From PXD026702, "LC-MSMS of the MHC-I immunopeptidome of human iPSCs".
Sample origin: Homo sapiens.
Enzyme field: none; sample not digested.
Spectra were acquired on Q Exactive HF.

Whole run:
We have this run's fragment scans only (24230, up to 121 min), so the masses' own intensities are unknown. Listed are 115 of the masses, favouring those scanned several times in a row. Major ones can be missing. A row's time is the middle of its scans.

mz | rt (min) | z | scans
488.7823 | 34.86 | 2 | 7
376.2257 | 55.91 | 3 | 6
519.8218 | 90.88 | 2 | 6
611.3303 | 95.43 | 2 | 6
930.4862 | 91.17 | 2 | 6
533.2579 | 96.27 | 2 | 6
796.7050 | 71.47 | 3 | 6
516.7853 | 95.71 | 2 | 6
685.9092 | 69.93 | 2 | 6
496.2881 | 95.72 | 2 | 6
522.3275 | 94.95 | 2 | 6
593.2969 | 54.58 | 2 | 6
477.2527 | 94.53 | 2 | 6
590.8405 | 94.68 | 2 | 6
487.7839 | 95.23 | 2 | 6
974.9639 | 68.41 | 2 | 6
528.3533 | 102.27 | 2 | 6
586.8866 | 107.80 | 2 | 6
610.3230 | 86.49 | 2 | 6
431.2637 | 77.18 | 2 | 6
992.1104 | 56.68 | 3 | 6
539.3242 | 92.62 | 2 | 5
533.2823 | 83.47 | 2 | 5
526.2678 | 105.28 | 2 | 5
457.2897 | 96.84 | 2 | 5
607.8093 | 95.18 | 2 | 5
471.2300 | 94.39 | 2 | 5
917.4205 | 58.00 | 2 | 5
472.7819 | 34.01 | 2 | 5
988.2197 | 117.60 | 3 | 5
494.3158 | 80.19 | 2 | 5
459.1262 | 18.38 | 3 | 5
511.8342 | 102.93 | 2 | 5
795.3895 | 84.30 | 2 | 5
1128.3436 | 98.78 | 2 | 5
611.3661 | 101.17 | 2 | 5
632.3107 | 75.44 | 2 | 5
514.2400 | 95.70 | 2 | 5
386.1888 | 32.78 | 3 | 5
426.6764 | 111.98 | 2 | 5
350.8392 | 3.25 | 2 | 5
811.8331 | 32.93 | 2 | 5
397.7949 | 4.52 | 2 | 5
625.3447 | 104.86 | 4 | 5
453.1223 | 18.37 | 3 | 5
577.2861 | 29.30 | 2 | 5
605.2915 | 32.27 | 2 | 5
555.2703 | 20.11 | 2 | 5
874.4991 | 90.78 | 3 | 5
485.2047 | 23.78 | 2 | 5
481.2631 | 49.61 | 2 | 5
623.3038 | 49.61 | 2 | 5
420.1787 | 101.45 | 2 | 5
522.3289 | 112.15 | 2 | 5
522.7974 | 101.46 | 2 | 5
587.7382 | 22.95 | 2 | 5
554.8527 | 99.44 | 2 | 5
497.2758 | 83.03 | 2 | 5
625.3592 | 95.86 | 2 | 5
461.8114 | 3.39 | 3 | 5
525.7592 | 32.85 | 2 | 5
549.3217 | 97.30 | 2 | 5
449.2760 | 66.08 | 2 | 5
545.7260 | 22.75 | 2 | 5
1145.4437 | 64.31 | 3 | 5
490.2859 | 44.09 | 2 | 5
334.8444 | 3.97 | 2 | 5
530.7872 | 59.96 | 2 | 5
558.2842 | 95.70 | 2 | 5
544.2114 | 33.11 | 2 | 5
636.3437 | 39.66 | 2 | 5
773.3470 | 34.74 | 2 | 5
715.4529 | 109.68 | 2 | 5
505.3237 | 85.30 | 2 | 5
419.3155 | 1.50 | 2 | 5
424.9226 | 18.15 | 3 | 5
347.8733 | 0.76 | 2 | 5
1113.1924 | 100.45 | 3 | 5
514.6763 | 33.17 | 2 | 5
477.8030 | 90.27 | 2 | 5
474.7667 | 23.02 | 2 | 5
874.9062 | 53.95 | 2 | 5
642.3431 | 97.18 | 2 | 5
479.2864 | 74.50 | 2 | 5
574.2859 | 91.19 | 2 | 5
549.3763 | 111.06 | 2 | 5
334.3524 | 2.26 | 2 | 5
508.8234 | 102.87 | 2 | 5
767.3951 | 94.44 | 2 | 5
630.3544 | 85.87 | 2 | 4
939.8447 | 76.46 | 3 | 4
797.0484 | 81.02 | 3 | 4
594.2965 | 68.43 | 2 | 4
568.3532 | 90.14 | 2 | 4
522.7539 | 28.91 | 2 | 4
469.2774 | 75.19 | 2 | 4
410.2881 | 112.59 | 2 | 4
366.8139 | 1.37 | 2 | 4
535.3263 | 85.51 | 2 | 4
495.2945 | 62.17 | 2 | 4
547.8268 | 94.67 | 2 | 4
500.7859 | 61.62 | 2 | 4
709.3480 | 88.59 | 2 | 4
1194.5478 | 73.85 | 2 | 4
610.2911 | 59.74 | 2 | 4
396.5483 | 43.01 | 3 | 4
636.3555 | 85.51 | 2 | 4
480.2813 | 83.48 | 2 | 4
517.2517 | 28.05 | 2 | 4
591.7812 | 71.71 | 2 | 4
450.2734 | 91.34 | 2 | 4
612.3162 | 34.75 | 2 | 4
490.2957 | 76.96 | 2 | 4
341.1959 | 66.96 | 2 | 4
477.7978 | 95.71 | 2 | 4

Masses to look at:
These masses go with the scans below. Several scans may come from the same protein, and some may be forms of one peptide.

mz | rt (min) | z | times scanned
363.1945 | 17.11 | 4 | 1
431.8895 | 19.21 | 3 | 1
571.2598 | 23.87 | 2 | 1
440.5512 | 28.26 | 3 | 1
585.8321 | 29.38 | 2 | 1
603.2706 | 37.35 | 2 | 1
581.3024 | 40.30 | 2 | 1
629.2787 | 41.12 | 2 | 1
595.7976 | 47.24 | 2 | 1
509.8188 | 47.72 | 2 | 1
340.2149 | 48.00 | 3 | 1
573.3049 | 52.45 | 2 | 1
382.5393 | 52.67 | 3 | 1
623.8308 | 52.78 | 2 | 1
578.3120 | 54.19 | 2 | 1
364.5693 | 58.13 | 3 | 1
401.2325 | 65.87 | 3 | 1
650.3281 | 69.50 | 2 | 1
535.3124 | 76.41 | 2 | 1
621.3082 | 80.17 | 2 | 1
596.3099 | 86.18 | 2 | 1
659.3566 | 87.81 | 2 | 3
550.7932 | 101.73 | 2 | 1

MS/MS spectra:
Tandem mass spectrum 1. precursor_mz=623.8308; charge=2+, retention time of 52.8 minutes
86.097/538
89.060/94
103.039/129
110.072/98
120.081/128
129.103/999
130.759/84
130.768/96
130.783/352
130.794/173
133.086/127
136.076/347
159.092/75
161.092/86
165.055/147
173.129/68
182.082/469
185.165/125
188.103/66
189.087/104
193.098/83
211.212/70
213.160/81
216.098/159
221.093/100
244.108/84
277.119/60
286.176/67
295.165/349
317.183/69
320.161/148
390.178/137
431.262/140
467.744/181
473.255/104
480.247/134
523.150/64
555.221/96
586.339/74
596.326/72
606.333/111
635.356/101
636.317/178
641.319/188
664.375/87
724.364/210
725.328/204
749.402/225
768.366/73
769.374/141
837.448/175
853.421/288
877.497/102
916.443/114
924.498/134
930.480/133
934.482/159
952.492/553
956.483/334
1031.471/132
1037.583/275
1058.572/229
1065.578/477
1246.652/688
Candidate peptides:
#1 TSKYNMKVLY 99%
Protein: Thy-1 membrane glycoprotein (THY1, P04216)
Annotation: imm(L/I) 86.097 | imm(Y) 136.076 | a2 161.092 | y1 182.082 | b2 189.087 | y2 295.165 | b3 317.183 | b8-H2O^2+ 467.744 | NMKV internal 473.255 | b4 480.247 | b6 725.328 | b7 853.421 | a8 924.498 | y7 930.480 | b8-H2O 934.482 | b8 952.492 | a9 1037.583 | y8 1058.572 | b9 1065.578 | parent 1246.652

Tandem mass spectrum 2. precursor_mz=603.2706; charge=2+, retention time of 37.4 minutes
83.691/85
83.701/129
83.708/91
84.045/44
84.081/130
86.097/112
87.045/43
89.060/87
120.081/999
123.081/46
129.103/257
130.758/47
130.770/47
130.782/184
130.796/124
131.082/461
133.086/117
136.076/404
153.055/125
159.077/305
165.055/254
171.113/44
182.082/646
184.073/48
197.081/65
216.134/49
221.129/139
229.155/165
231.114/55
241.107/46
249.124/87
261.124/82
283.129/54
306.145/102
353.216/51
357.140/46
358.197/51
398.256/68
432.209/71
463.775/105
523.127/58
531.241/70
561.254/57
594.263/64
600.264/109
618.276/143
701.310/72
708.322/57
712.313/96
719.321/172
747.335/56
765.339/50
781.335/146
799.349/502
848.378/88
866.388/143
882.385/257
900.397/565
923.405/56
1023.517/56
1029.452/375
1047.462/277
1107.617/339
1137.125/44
Candidate peptides:
#1 SAFTSKDEGTY 99%
Protein: Thy-1 membrane glycoprotein (THY1, P04216)
Annotation: imm(E-H2O) 84.045 | imm(K-NH3) 84.081 | imm(F) 120.081 | a2 131.082 | imm(Y) 136.076 | b2 159.077 | y1 182.082 | SK internal 216.134 | FT-CO internal 221.129 | FT-H2O internal 231.114 | FT internal 249.124 | y2 283.129 | b3 306.145 | TSKD internal 432.209 | parent-H2O^2+ 594.263 | y6 712.313 | y7-H2O 781.335 | y7 799.349 | b8-H2O 848.378 | b8 866.388 | y8-H2O 882.385 | y8 900.397 | b9 923.405 | y9-H2O 1029.452 | y9 1047.462

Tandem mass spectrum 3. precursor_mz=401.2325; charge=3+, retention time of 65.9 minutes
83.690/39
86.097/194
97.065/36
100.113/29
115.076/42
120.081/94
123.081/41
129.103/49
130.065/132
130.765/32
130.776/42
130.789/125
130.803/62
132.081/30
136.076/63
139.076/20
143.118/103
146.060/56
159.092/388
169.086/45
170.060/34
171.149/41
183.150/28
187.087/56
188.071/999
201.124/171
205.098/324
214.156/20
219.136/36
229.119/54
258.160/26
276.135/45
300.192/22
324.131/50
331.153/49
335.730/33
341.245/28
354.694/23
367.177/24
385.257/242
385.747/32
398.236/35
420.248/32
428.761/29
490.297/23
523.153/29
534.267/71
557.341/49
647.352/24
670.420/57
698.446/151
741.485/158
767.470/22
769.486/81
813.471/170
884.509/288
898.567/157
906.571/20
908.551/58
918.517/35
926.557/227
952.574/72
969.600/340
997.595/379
Candidate peptides:
#1 RKKWVDLAW 99%
Protein: Acyl-CoA (8-3)-desaturase (FADS1, O60427)
Annotation: imm(L/I) 86.097 | imm(W) 159.092 | y1-H2O 187.087 | y1 205.098 | y2 276.135 | b4^2+ 300.192 | b6-H2O^2+ 398.236 | b8-H2O^2+ 490.297 | b5 698.446 | b6 813.471 | a7 898.567 | b7-H2O 908.551 | b7 926.557 | a8 969.600 | b8 997.595

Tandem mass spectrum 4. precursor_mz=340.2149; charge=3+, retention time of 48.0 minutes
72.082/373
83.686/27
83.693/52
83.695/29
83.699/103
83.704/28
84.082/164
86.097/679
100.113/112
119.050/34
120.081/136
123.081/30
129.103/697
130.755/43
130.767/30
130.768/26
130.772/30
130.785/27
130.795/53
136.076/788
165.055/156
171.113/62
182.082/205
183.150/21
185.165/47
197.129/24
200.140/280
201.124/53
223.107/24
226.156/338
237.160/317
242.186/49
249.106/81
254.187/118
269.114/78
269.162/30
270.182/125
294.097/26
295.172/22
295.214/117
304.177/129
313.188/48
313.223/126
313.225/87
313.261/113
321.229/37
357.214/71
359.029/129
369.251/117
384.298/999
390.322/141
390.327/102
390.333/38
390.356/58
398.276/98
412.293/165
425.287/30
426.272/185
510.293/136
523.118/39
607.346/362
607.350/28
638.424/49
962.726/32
Candidate peptides:
#1 AKIVPKISY 99%
Protein: FMR1-interacting protein NUFIP2 (NUFIP2, Q7Z417)
Annotation: imm(V) 72.082 | imm(K-NH3) 84.082 | imm(L/I) 86.097 | imm(Y) 136.076 | y1 182.082 | b2 200.140 | y2 269.114 | y5-H2O^2+ 295.172 | b3-H2O 295.214 | y5^2+ 304.177 | b3 313.223 | a4 384.298 | b4 412.293 | PKIS internal 426.272 | y4 510.293 | y5 607.346

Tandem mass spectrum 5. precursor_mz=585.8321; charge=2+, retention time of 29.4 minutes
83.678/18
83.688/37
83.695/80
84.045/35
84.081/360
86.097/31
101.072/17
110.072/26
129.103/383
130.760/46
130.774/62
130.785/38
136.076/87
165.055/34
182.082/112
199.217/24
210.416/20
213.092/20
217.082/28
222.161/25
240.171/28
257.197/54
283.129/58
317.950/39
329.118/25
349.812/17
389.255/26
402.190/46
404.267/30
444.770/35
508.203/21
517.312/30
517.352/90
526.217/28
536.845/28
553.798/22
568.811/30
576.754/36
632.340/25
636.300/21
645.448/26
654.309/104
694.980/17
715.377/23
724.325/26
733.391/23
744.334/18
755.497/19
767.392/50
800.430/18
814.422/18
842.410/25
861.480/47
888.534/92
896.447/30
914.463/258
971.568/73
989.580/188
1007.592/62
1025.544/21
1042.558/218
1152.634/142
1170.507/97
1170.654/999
Candidate peptides:
#1 KKFLKQDTY 99%
Protein: Cadherin-3 (CDH3, P22223)
Annotation: imm(Q-NH3) 84.045 | imm(K-NH3) 84.081 | imm(L/I) 86.097 | imm(Q) 101.072 | imm(Y) 136.076 | y1 182.082 | b2-NH3 240.171 | b2 257.197 | y2 283.129 | KFL internal 389.255 | b3 404.267 | b7^2+ 444.770 | y4-H2O 508.203 | FLKQ internal 517.312 | b4 517.352 | y4 526.217 | y5-H2O 636.300 | b5 645.448 | y5 654.309 | b6-H2O 755.497 | y6 767.392 | b7 888.534 | y7-H2O 896.447 | y7 914.463 | b8-H2O 971.568 | b8 989.580 | y8-NH3 1025.544 | y8 1042.558 | parent 1170.654

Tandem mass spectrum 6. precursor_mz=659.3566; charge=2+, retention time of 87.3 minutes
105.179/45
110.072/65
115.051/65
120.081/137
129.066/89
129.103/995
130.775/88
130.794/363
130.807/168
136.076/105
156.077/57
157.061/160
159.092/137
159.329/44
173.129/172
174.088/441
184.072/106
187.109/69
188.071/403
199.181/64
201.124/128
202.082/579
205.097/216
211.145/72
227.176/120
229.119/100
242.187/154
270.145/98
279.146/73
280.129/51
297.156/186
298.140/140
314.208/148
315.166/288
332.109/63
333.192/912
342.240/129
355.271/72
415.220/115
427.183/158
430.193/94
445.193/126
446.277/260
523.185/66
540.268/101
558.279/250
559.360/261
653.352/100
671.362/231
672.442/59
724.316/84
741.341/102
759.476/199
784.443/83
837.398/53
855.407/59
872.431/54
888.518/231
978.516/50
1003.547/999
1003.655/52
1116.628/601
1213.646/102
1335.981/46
Candidate peptides:
#1 NSLDESILLKW 99%
Protein: Hexokinase-2 (HK2, P52789)
Annotation: imm(W) 159.092 | SL-CO internal 173.129 | a2 174.088 | b2-H2O 184.072 | IL-CO internal 199.181 | SL internal 201.124 | b2 202.082 | y1 205.097 | IL internal 227.176 | LD internal 229.119 | LK internal 242.187 | b3-H2O 297.156 | b3-NH3 298.140 | SIL internal 314.208 | b3 315.166 | DES internal 332.109 | y2 333.192 | LLK internal 355.271 | b4 430.193 | SLDE internal 445.193 | y3 446.277 | y4 559.360 | y5 672.442 | b7-H2O 741.341 | y6 759.476 | b8-NH3 855.407 | b8 872.431 | y7 888.518 | y8 1003.547 | y9 1116.628

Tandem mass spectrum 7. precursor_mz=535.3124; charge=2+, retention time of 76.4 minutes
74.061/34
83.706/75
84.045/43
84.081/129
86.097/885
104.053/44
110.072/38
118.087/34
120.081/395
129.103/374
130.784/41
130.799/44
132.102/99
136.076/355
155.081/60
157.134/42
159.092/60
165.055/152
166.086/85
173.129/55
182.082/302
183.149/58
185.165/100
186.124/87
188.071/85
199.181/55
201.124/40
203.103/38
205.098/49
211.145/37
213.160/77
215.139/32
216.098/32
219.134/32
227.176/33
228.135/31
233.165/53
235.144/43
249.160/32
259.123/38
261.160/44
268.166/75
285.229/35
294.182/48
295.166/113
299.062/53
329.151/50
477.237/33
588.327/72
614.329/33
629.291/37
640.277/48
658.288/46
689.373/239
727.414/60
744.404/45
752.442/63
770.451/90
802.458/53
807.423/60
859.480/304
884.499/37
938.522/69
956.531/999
Candidate peptides:
#1 LPGLTQVRW 99%
Protein: Small ribosomal subunit protein uS7m (MRPS7, Q9Y2R9)
Annotation: imm(T) 74.061 | imm(Q-NH3) 84.045 | imm(L/I) 86.097 | PG internal 155.081 | imm(W) 159.092 | a2 183.149 | y1 205.098 | b2 211.145 | LT internal 215.139 | QV internal 228.135 | b3 268.166 | y4 588.327 | y5 689.373 | y6 802.458 | y7 859.480 | y8-H2O 938.522 | y8 956.531

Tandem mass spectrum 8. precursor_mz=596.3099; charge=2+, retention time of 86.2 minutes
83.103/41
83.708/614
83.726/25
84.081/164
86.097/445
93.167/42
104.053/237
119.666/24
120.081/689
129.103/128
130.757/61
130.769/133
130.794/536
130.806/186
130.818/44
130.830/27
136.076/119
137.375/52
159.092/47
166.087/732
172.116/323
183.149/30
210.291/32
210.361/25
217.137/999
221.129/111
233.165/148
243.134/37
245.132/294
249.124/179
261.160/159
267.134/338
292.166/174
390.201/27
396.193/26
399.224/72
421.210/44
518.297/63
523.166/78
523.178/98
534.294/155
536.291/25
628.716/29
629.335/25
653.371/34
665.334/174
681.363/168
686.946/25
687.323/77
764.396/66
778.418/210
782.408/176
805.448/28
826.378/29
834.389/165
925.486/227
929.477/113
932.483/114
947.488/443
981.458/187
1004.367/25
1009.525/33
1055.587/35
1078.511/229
Candidate peptides:
#1 LMYSIGIFFT 98%
Protein: Proton-coupled amino acid transporter 3 (SLC36A3, Q495N2)
Annotation: imm(L/I) 86.097 | imm(M) 104.053 | imm(F) 120.081 | imm(Y) 136.076 | a2 217.137 | IF-CO internal 233.165 | b2 245.132 | y2-H2O 249.124 | IF internal 261.160 | y2 267.134 | y3-H2O 396.193 | YSIG internal 421.210 | b6 665.334 | b7 778.418 | b8 925.486 | y8-H2O 929.477 | y8 947.488

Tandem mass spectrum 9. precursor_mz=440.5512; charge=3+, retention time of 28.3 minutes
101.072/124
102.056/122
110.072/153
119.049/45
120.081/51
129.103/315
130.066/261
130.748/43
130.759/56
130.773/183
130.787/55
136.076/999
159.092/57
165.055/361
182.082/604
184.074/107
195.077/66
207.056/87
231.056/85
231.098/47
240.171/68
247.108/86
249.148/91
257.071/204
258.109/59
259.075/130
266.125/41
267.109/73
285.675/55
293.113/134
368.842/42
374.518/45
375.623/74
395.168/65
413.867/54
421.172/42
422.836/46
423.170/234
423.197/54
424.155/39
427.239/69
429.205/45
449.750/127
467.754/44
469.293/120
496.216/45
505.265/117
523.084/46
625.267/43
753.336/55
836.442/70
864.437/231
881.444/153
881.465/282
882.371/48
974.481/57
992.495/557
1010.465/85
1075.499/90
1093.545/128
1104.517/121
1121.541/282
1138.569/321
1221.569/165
Candidate peptides:
#1 KKAWTEHQEY 90%
Protein: Phospholipid-transporting ATPase IG (ATP11C, Q8NB49)
Annotation: imm(Q) 101.072 | imm(E) 102.056 | imm(H) 110.072 | b2^2+ 129.103 | imm(Y) 136.076 | imm(W) 159.092 | y1 182.082 | TE internal 231.098 | b2-NH3 240.171 | b4-NH3^2+ 249.148 | QE internal 258.109 | HQ internal 266.125 | EH internal 267.109 | y2-H2O 293.113 | EHQ internal 395.168 | y3-H2O 421.172 | TEHQ internal 496.216 | b8^2+ 505.265 | b7-NH3 864.437 | b7 881.465 | b8-NH3 992.495 | b9-NH3 1121.541 | b9 1138.569

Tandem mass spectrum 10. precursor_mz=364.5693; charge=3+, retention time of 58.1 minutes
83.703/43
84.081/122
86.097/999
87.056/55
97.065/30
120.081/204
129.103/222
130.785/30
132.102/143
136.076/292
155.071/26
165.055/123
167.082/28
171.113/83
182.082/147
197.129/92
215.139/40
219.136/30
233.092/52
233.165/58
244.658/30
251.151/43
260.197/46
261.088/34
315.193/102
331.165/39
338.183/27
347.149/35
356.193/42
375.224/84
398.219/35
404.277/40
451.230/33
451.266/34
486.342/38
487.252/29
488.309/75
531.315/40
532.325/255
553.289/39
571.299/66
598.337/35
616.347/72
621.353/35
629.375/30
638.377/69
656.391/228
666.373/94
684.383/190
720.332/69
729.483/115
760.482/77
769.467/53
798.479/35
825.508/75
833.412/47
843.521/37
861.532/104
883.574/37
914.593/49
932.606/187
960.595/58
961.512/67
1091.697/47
Candidate peptides:
#1 RKFSLKTVL 70%
Protein: Casein kinase I isoform delta (CSNK1D, P48730) (or a close relative), if the peptide is right
Annotation: imm(K-NH3) 84.081 | imm(L/I) 86.097 | imm(F) 120.081 | y1 132.102 | b4-H2O^2+ 251.151 | a3 404.277 | b6 760.482 | b7-H2O 843.521 | b7 861.532 | a8 932.606 | b8 960.595 | parent 1091.697

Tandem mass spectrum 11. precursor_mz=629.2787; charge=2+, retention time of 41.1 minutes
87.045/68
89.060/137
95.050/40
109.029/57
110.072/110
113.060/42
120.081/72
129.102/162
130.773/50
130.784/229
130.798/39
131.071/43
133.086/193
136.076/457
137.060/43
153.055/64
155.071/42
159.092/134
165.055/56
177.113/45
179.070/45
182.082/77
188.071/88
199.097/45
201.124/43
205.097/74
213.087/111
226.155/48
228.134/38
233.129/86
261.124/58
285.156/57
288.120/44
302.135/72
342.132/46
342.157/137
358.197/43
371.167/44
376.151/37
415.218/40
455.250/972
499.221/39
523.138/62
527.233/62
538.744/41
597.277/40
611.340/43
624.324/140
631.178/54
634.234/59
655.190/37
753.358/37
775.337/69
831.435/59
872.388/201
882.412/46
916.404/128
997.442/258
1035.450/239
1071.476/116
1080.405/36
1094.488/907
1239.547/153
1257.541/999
Candidate peptides:
#1 YPDEEGPKHW 99%
Protein: Procollagen galactosyltransferase 1 (COLGALT1, Q8NBJ5) (or a close relative)
Annotation: imm(H) 110.072 | imm(Y) 136.076 | imm(W) 159.092 | y1 205.097 | a2 233.129 | b2 261.124 | PDE internal 342.132 | y2 342.157 | b3 376.151 | y8^2+ 499.221 | b9^2+ 527.233 | y9-H2O^2+ 538.744 | y5 624.324 | b5 634.234 | y6 753.358 | y7 882.412 | b8 916.404 | y8 997.442 | b9-H2O 1035.450 | y9 1094.488

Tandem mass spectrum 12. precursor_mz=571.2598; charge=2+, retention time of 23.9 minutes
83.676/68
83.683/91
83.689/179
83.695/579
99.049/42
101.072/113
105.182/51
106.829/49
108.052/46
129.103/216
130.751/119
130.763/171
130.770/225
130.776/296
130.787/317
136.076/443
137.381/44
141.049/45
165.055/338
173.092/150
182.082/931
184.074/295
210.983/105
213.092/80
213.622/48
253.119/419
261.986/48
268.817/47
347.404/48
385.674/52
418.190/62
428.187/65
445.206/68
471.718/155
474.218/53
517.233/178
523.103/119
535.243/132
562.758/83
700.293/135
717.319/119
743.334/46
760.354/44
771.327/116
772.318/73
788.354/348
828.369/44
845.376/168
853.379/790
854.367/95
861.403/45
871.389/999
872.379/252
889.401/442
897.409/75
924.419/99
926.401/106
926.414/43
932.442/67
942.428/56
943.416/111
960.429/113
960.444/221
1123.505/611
Candidate peptides:
#1 QTERDSATAY 90%
Protein: Sodium-dependent lysophosphatidylcholine symporter 1 (MFSD2A, Q8NA29)
Annotation: a1 101.072 | imm(Y) 136.076 | AT internal 173.092 | y1 182.082 | y2 253.119 | b7-H2O^2+ 385.674 | b8^2+ 445.206 | b9-H2O^2+ 471.718 | b6-NH3 700.293 | b6 717.319 | b7-NH3 771.327 | b7 788.354 | a8 861.403 | b8-H2O 871.389 | b8-NH3 872.379 | b8 889.401 | a9 932.442 | b9-H2O 942.428 | b9-NH3 943.416 | b9 960.444

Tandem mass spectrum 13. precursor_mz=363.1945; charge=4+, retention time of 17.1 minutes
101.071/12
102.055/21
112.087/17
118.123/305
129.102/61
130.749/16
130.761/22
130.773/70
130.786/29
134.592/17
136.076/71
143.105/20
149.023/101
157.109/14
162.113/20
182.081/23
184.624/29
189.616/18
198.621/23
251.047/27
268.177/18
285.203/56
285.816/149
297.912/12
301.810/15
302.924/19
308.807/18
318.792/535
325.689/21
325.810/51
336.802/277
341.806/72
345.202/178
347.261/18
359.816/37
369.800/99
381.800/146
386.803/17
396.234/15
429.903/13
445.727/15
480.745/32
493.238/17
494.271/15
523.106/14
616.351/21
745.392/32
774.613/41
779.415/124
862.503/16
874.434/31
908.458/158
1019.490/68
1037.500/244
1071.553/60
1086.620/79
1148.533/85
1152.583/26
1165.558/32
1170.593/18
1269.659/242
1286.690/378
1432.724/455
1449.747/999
Candidate peptides:
#1 RKQEEERGRVY 99%
Protein: Cytospin-A (SPECC1L, Q69YQ0)
Annotation: imm(Q) 101.071 | imm(E) 102.055 | imm(R-NH3) 112.087 | b2-NH3^2+ 134.592 | imm(Y) 136.076 | b2^2+ 143.105 | y1 182.081 | b3-NH3^2+ 198.621 | b2-NH3 268.177 | b2 285.203 | y5^2+ 325.689 | b3-NH3 396.234 | y7-H2O^2+ 445.727 | y4 494.271 | y6 779.415 | y7 908.458 | y8-H2O 1019.490 | y8 1037.500 | y9-NH3 1148.533 | b9-NH3 1152.583 | y9 1165.558 | parent 1449.747

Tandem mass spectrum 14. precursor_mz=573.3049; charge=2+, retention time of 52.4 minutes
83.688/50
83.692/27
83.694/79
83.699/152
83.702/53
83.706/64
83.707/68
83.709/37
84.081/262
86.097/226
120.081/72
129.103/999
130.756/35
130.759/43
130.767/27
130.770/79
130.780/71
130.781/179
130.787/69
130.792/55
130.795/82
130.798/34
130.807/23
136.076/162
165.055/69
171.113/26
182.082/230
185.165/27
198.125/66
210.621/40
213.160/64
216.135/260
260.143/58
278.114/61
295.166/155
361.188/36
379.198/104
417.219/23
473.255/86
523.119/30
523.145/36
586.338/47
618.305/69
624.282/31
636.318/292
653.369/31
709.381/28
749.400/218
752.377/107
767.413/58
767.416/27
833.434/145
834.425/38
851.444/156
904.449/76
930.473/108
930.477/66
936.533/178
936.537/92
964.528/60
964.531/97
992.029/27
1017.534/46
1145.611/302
Compared with scan 1, this peptide measures about 101.05 Da lighter. The peaks in common include scan 1's y1, y2 and y7. Moved by the same mass: that scan's b3 to 216.135 (b2 here), b4 to 379.198 (b3 here), b6 to 624.282 (b5 here), b7 to 752.377 (b6 here), b8 to 851.444 (b7 here).
Candidate peptides:
#1 SKYNMKVLY 99%
Protein: Thy-1 membrane glycoprotein (THY1, P04216)
Annotation: imm(K-NH3) 84.081 | imm(L/I) 86.097 | imm(Y) 136.076 | y1 182.082 | b2-H2O 198.125 | b2 216.135 | y2 295.166 | b3-H2O 361.188 | b3 379.198 | b7-H2O^2+ 417.219 | NMKV internal 473.255 | b5 624.282 | y5 653.369 | b6 752.377 | y6 767.413 | b7-H2O 833.434 | b7-NH3 834.425 | b7 851.444 | y7 930.477 | a8 936.533 | b8 964.528 | parent 1145.611

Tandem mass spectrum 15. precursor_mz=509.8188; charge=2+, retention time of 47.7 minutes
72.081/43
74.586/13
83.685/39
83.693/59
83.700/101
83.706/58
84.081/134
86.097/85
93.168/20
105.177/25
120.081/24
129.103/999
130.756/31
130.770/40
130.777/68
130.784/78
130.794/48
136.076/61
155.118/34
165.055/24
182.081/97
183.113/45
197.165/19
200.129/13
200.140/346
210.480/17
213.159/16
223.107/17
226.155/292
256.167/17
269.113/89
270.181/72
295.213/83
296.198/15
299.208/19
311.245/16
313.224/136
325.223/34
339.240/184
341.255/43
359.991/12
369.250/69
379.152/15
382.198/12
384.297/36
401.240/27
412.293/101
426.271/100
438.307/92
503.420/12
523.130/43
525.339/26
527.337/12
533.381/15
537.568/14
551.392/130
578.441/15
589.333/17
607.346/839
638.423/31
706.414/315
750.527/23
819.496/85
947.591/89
Same neutral mass as scan 4, at another charge and at about the same time. Recurring here: that scan's b2, b3, b4, y1, y2 and y5.
Candidate peptides:
#1 AKIVPKISY 99%
Protein: FMR1-interacting protein NUFIP2 (NUFIP2, Q7Z417)
Annotation: imm(V) 72.081 | imm(K-NH3) 84.081 | imm(L/I) 86.097 | imm(Y) 136.076 | y1 182.081 | b2-NH3 183.113 | b2 200.140 | IV internal 213.159 | PK internal 226.155 | y2 269.113 | b3-H2O 295.213 | b3-NH3 296.198 | b3 313.224 | VPK internal 325.223 | PKI internal 339.240 | KIV internal 341.255 | y3 382.198 | a4 384.297 | b4 412.293 | PKIS internal 426.271 | KIVP internal 438.307 | y5-H2O 589.333 | y5 607.346 | y6 706.414 | b7 750.527 | y7 819.496 | y8 947.591

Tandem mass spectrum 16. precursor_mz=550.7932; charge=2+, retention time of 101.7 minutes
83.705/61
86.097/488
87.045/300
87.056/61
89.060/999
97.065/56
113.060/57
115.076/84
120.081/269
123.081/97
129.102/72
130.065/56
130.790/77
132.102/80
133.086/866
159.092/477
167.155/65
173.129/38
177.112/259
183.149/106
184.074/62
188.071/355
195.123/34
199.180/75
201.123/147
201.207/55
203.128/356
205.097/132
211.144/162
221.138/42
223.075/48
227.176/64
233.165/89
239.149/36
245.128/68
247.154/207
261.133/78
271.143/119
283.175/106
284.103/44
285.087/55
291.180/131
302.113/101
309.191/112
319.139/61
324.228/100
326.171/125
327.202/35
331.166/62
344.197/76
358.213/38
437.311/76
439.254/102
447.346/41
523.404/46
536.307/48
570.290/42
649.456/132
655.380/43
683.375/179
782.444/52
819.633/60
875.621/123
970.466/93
Candidate peptides:
#1 LPLDPFVNW 99%
Protein: Probable G-protein coupled receptor 160 (GPR160, Q9UJ42)
Annotation: imm(L/I) 86.097 | imm(N) 87.056 | imm(F) 120.081 | imm(W) 159.092 | a2 183.149 | y1 205.097 | b2 211.144 | y2-NH3 302.113 | y2 319.139 | b3 324.228 | PLD internal 326.171 | PFV internal 344.197 | b4 439.254 | b5 536.307 | PLDPF internal 570.290 | a6 655.380 | b6 683.375 | b7 782.444 | y8-NH3 970.466

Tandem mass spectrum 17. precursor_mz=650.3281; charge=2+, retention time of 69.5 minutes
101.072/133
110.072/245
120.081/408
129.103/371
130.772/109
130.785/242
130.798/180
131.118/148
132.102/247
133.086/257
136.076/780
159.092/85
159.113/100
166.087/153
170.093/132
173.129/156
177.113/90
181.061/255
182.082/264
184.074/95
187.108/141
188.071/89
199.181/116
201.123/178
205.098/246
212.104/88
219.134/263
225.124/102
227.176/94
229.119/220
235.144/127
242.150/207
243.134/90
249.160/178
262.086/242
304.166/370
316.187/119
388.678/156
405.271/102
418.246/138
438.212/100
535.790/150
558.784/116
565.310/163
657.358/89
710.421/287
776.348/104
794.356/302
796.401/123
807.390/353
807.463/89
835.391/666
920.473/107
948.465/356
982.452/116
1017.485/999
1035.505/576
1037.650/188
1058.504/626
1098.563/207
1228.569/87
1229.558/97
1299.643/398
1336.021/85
Candidate peptides:
#1 LQHDFGHLSVF 99%
Protein: Acyl-CoA (8-3)-desaturase (FADS1, O60427)
Annotation: imm(Q) 101.072 | imm(H) 110.072 | imm(F) 120.081 | y1 166.087 | b2-NH3 225.124 | b2 242.150 | b10-H2O^2+ 558.784 | a7 807.390 | b7 835.391 | a8 920.473 | b8 948.465 | b9-H2O 1017.485 | b9 1035.505 | y9 1058.504 | parent 1299.643

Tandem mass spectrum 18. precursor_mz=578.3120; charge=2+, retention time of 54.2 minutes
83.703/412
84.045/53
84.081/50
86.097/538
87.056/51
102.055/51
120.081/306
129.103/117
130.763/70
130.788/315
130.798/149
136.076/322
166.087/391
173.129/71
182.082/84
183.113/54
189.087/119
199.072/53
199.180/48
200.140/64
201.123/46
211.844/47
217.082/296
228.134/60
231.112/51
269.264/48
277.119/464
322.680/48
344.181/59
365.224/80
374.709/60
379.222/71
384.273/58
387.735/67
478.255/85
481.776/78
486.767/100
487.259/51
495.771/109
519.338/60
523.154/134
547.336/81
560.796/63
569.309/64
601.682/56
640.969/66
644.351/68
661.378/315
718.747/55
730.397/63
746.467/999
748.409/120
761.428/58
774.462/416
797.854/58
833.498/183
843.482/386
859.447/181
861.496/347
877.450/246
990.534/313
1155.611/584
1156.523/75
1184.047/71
Candidate peptides:
#1 RKVYNISEF 99%
Protein: Acyl-CoA (8-3)-desaturase (FADS1, O60427)
Annotation: imm(E-H2O) 84.045 | imm(K-NH3) 84.081 | imm(L/I) 86.097 | imm(N) 87.056 | imm(E) 102.055 | imm(F) 120.081 | imm(Y) 136.076 | y1 166.087 | IS-CO internal 173.129 | IS-H2O internal 183.113 | SE-CO internal 189.087 | SE-H2O internal 199.072 | NI-CO internal 200.140 | IS internal 201.123 | SE internal 217.082 | NI internal 228.134 | y2-H2O 277.119 | b5-NH3^2+ 322.680 | b6-NH3^2+ 379.222 | b3 384.273 | b6^2+ 387.735 | b8-H2O^2+ 486.767 | b8-NH3^2+ 487.259 | b8^2+ 495.771 | a4 519.338 | b4 547.336 | parent-H2O^2+ 569.309 | b5-NH3 644.351 | b5 661.378 | a6 746.467 | b6 774.462 | a7 833.498 | b7-H2O 843.482 | b7 861.496 | b8 990.534 | parent 1155.611

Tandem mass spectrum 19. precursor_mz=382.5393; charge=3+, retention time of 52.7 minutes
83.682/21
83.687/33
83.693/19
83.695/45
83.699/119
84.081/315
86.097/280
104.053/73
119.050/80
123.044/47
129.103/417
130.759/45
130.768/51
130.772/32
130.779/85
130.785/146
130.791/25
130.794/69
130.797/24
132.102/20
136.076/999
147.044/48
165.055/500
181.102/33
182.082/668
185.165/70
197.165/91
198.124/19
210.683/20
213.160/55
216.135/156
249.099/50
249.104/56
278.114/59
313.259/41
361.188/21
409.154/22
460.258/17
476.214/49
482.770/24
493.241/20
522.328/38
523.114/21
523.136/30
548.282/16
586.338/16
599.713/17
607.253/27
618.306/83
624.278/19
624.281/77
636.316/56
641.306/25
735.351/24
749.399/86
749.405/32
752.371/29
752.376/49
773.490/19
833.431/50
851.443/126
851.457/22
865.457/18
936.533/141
Same neutral mass as scan 14, at another charge and at about the same time. Shared peaks include that scan's b2, b5, b6, b7 and y1.
Candidate peptides:
#1 SKYNMKVLY 98%
Protein: Thy-1 membrane glycoprotein (THY1, P04216)
Annotation: imm(K-NH3) 84.081 | imm(L/I) 86.097 | imm(M) 104.053 | imm(Y) 136.076 | y1 182.082 | VL-CO internal 185.165 | b2-H2O 198.124 | VL internal 213.160 | b2 216.135 | YN internal 278.114 | b3-H2O 361.188 | YNM internal 409.154 | b4-NH3 476.214 | b8^2+ 482.770 | b4 493.241 | y4 522.328 | b5-NH3 607.253 | b5 624.281 | b6-NH3 735.351 | b6 752.376 | b7-H2O 833.431 | b7 851.443

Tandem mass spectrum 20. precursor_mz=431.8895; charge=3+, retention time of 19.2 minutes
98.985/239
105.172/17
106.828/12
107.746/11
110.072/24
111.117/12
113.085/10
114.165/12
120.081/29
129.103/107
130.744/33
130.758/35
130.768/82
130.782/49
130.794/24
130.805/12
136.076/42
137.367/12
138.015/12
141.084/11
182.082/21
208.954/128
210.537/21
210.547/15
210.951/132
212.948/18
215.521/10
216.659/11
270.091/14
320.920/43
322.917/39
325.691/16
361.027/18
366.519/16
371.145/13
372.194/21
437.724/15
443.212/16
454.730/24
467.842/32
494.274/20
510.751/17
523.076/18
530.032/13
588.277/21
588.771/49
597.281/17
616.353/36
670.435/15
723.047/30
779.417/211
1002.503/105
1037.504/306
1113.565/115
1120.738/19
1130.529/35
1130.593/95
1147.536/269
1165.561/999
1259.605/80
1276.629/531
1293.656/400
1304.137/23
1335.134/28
Against scan 13, the neutral mass is about 156.10 Da lighter. Shared peaks include that scan's y1, y4, y5^2+, y6, y8 and y9.
Candidate peptides:
#1 KQEEERGRVY 99%
Protein: Cytospin-A (SPECC1L, Q69YQ0)
Annotation: imm(Y) 136.076 | y1 182.082 | y5^2+ 325.691 | y7^2+ 454.730 | y4 494.274 | y6 779.417 | y8 1037.504 | y9 1165.561 | parent 1293.656

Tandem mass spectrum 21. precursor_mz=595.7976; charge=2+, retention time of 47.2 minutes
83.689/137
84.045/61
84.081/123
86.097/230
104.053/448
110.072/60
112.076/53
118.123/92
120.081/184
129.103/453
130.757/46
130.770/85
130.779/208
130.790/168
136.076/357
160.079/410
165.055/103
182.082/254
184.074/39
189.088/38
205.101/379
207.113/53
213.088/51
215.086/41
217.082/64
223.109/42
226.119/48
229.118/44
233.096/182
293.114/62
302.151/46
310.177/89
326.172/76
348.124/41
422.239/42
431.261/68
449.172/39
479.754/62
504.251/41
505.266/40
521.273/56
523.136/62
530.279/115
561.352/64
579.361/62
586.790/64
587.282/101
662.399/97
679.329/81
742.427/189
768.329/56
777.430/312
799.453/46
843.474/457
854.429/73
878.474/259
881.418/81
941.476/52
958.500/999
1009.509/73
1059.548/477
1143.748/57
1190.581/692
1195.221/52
Candidate peptides:
#1 MTDTYRLKY 99%
Protein: Ubiquitin carboxyl-terminal hydrolase 53 (USP53, Q70EK8)
Annotation: imm(K-NH3) 84.081 | imm(L/I) 86.097 | imm(M) 104.053 | imm(Y) 136.076 | y1 182.082 | TD-CO internal 189.088 | a2 205.101 | b2-H2O 215.086 | TD internal 217.082 | b2 233.096 | y2 310.177 | b3 348.124 | y6^2+ 422.239 | b4 449.172 | y7^2+ 479.754 | b8^2+ 505.266 | y8-H2O^2+ 521.273 | y8^2+ 530.279 | y4-H2O 561.352 | y4 579.361 | parent-H2O^2+ 586.790 | parent-NH3^2+ 587.282 | y5 742.427 | b6 768.329 | y6 843.474 | b7 881.418 | y7-NH3 941.476 | y7 958.500 | b8 1009.509 | y8 1059.548

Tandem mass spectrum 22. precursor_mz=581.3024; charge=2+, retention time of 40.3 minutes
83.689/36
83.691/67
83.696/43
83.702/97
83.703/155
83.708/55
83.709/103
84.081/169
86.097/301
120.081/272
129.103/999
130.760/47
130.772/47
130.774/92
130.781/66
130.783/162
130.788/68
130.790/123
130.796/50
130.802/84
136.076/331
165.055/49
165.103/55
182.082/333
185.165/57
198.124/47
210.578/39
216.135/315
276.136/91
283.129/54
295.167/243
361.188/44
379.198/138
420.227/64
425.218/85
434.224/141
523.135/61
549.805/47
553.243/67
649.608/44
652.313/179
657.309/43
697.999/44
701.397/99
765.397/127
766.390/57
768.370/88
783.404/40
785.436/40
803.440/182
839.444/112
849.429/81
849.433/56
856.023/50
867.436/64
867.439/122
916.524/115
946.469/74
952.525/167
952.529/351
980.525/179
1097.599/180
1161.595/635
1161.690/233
Compared with scan 19, this peptide measures about 15.99 Da heavier. The peaks in common include that scan's b2 and y1. Moved by the same mass: that scan's b6 to 768.370, b7 to 867.439.
Candidate peptides:
#1 SKYNM(ox)KVLY 99%
Protein: Thy-1 membrane glycoprotein (THY1, P04216)
Annotation: imm(K-NH3) 84.081 | imm(L/I) 86.097 | imm(Y) 136.076 | y1 182.082 | b2-H2O 198.124 | b2 216.135 | y2 295.167 | b3-H2O 361.188 | b3 379.198 | b7-H2O^2+ 425.218 | b7^2+ 434.224 | KYNM(ox) internal 553.243 | b6 768.370 | y6 783.404 | b7-CH4SO 803.440 | a7 839.444 | b7-H2O 849.429 | b7 867.439 | b8-CH4SO 916.524 | y7 946.469 | a8 952.529 | b8 980.525 | parent 1161.595

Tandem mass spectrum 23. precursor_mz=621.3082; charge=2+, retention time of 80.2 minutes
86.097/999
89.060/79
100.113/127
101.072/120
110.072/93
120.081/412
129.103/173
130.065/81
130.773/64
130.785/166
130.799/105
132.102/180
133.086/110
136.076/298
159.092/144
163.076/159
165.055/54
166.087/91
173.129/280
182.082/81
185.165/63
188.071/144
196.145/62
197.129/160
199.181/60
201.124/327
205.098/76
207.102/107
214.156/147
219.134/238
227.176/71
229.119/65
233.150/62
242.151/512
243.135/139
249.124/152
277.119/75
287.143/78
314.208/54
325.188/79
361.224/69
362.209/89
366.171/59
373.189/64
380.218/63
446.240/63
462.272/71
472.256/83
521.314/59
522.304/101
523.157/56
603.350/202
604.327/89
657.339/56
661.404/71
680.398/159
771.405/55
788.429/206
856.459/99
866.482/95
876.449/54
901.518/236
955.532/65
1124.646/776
Candidate peptides:
#1 SLLQATDFM(ox)SL 99%
Protein: Thy-1 membrane glycoprotein (THY1, P04216)
Annotation: imm(L/I) 86.097 | imm(Q) 101.072 | imm(F) 120.081 | y1 132.102 | a2 173.129 | b2 201.124 | y2 219.134 | b3 314.208 | y3 366.171 | b8 876.449

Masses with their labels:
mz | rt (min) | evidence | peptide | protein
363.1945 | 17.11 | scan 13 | RKQEEERGRVY | SPECC1L
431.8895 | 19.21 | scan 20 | KQEEERGRVY | SPECC1L
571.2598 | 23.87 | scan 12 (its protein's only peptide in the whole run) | QTERDSATAY | MFSD2A (rests on one peptide)
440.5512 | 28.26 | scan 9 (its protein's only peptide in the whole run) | KKAWTEHQEY | ATP11C (rests on one peptide)
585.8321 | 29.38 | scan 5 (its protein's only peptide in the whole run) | KKFLKQDTY | CDH3 (rests on one peptide)
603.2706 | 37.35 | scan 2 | SAFTSKDEGTY | THY1
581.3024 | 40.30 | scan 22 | SKYNM(ox)KVLY | THY1
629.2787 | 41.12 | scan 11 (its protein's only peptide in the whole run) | YPDEEGPKHW | COLGALT1 (or a close relative) (rests on one peptide)
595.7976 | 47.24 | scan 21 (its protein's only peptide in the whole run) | MTDTYRLKY | USP53 (rests on one peptide)
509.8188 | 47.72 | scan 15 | AKIVPKISY | NUFIP2
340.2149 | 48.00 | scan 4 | AKIVPKISY | NUFIP2
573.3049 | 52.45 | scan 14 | SKYNMKVLY | THY1
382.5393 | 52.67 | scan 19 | SKYNMKVLY | THY1
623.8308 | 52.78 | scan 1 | TSKYNMKVLY | THY1
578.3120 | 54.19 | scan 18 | RKVYNISEF | FADS1
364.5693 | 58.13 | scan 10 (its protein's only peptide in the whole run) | RKFSLKTVL (uncertain) | CSNK1D (or a close relative), if the peptide is right (rests on one peptide)
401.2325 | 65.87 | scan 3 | RKKWVDLAW | FADS1
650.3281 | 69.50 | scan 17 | LQHDFGHLSVF | FADS1
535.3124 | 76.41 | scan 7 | LPGLTQVRW | MRPS7
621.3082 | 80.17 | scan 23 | SLLQATDFM(ox)SL | THY1
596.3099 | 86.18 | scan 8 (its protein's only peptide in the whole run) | LMYSIGIFFT | SLC36A3 (rests on one peptide)
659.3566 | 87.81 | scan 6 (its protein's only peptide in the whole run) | NSLDESILLKW | HK2 (rests on one peptide)
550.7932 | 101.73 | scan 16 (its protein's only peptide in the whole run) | LPLDPFVNW | GPR160 (rests on one peptide)

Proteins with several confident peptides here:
- Scans 1, 2, 14, 19, 22 and 23: 4 peptides of Thy-1 membrane glycoprotein (THY1, P04216). These scans cover residues 81-90, 92-102 and 151-161 of its 161 residues.
- Scans 3, 17 and 18: 3 peptides of Acyl-CoA (8-3)-desaturase (FADS1, O60427). These scans cover residues 40-48, 177-187 and 290-298 of its 444 residues.
- Scans 13 and 20: 2 peptides of Cytospin-A (SPECC1L, Q69YQ0). These scans cover residues 798-808 of its 1117 residues.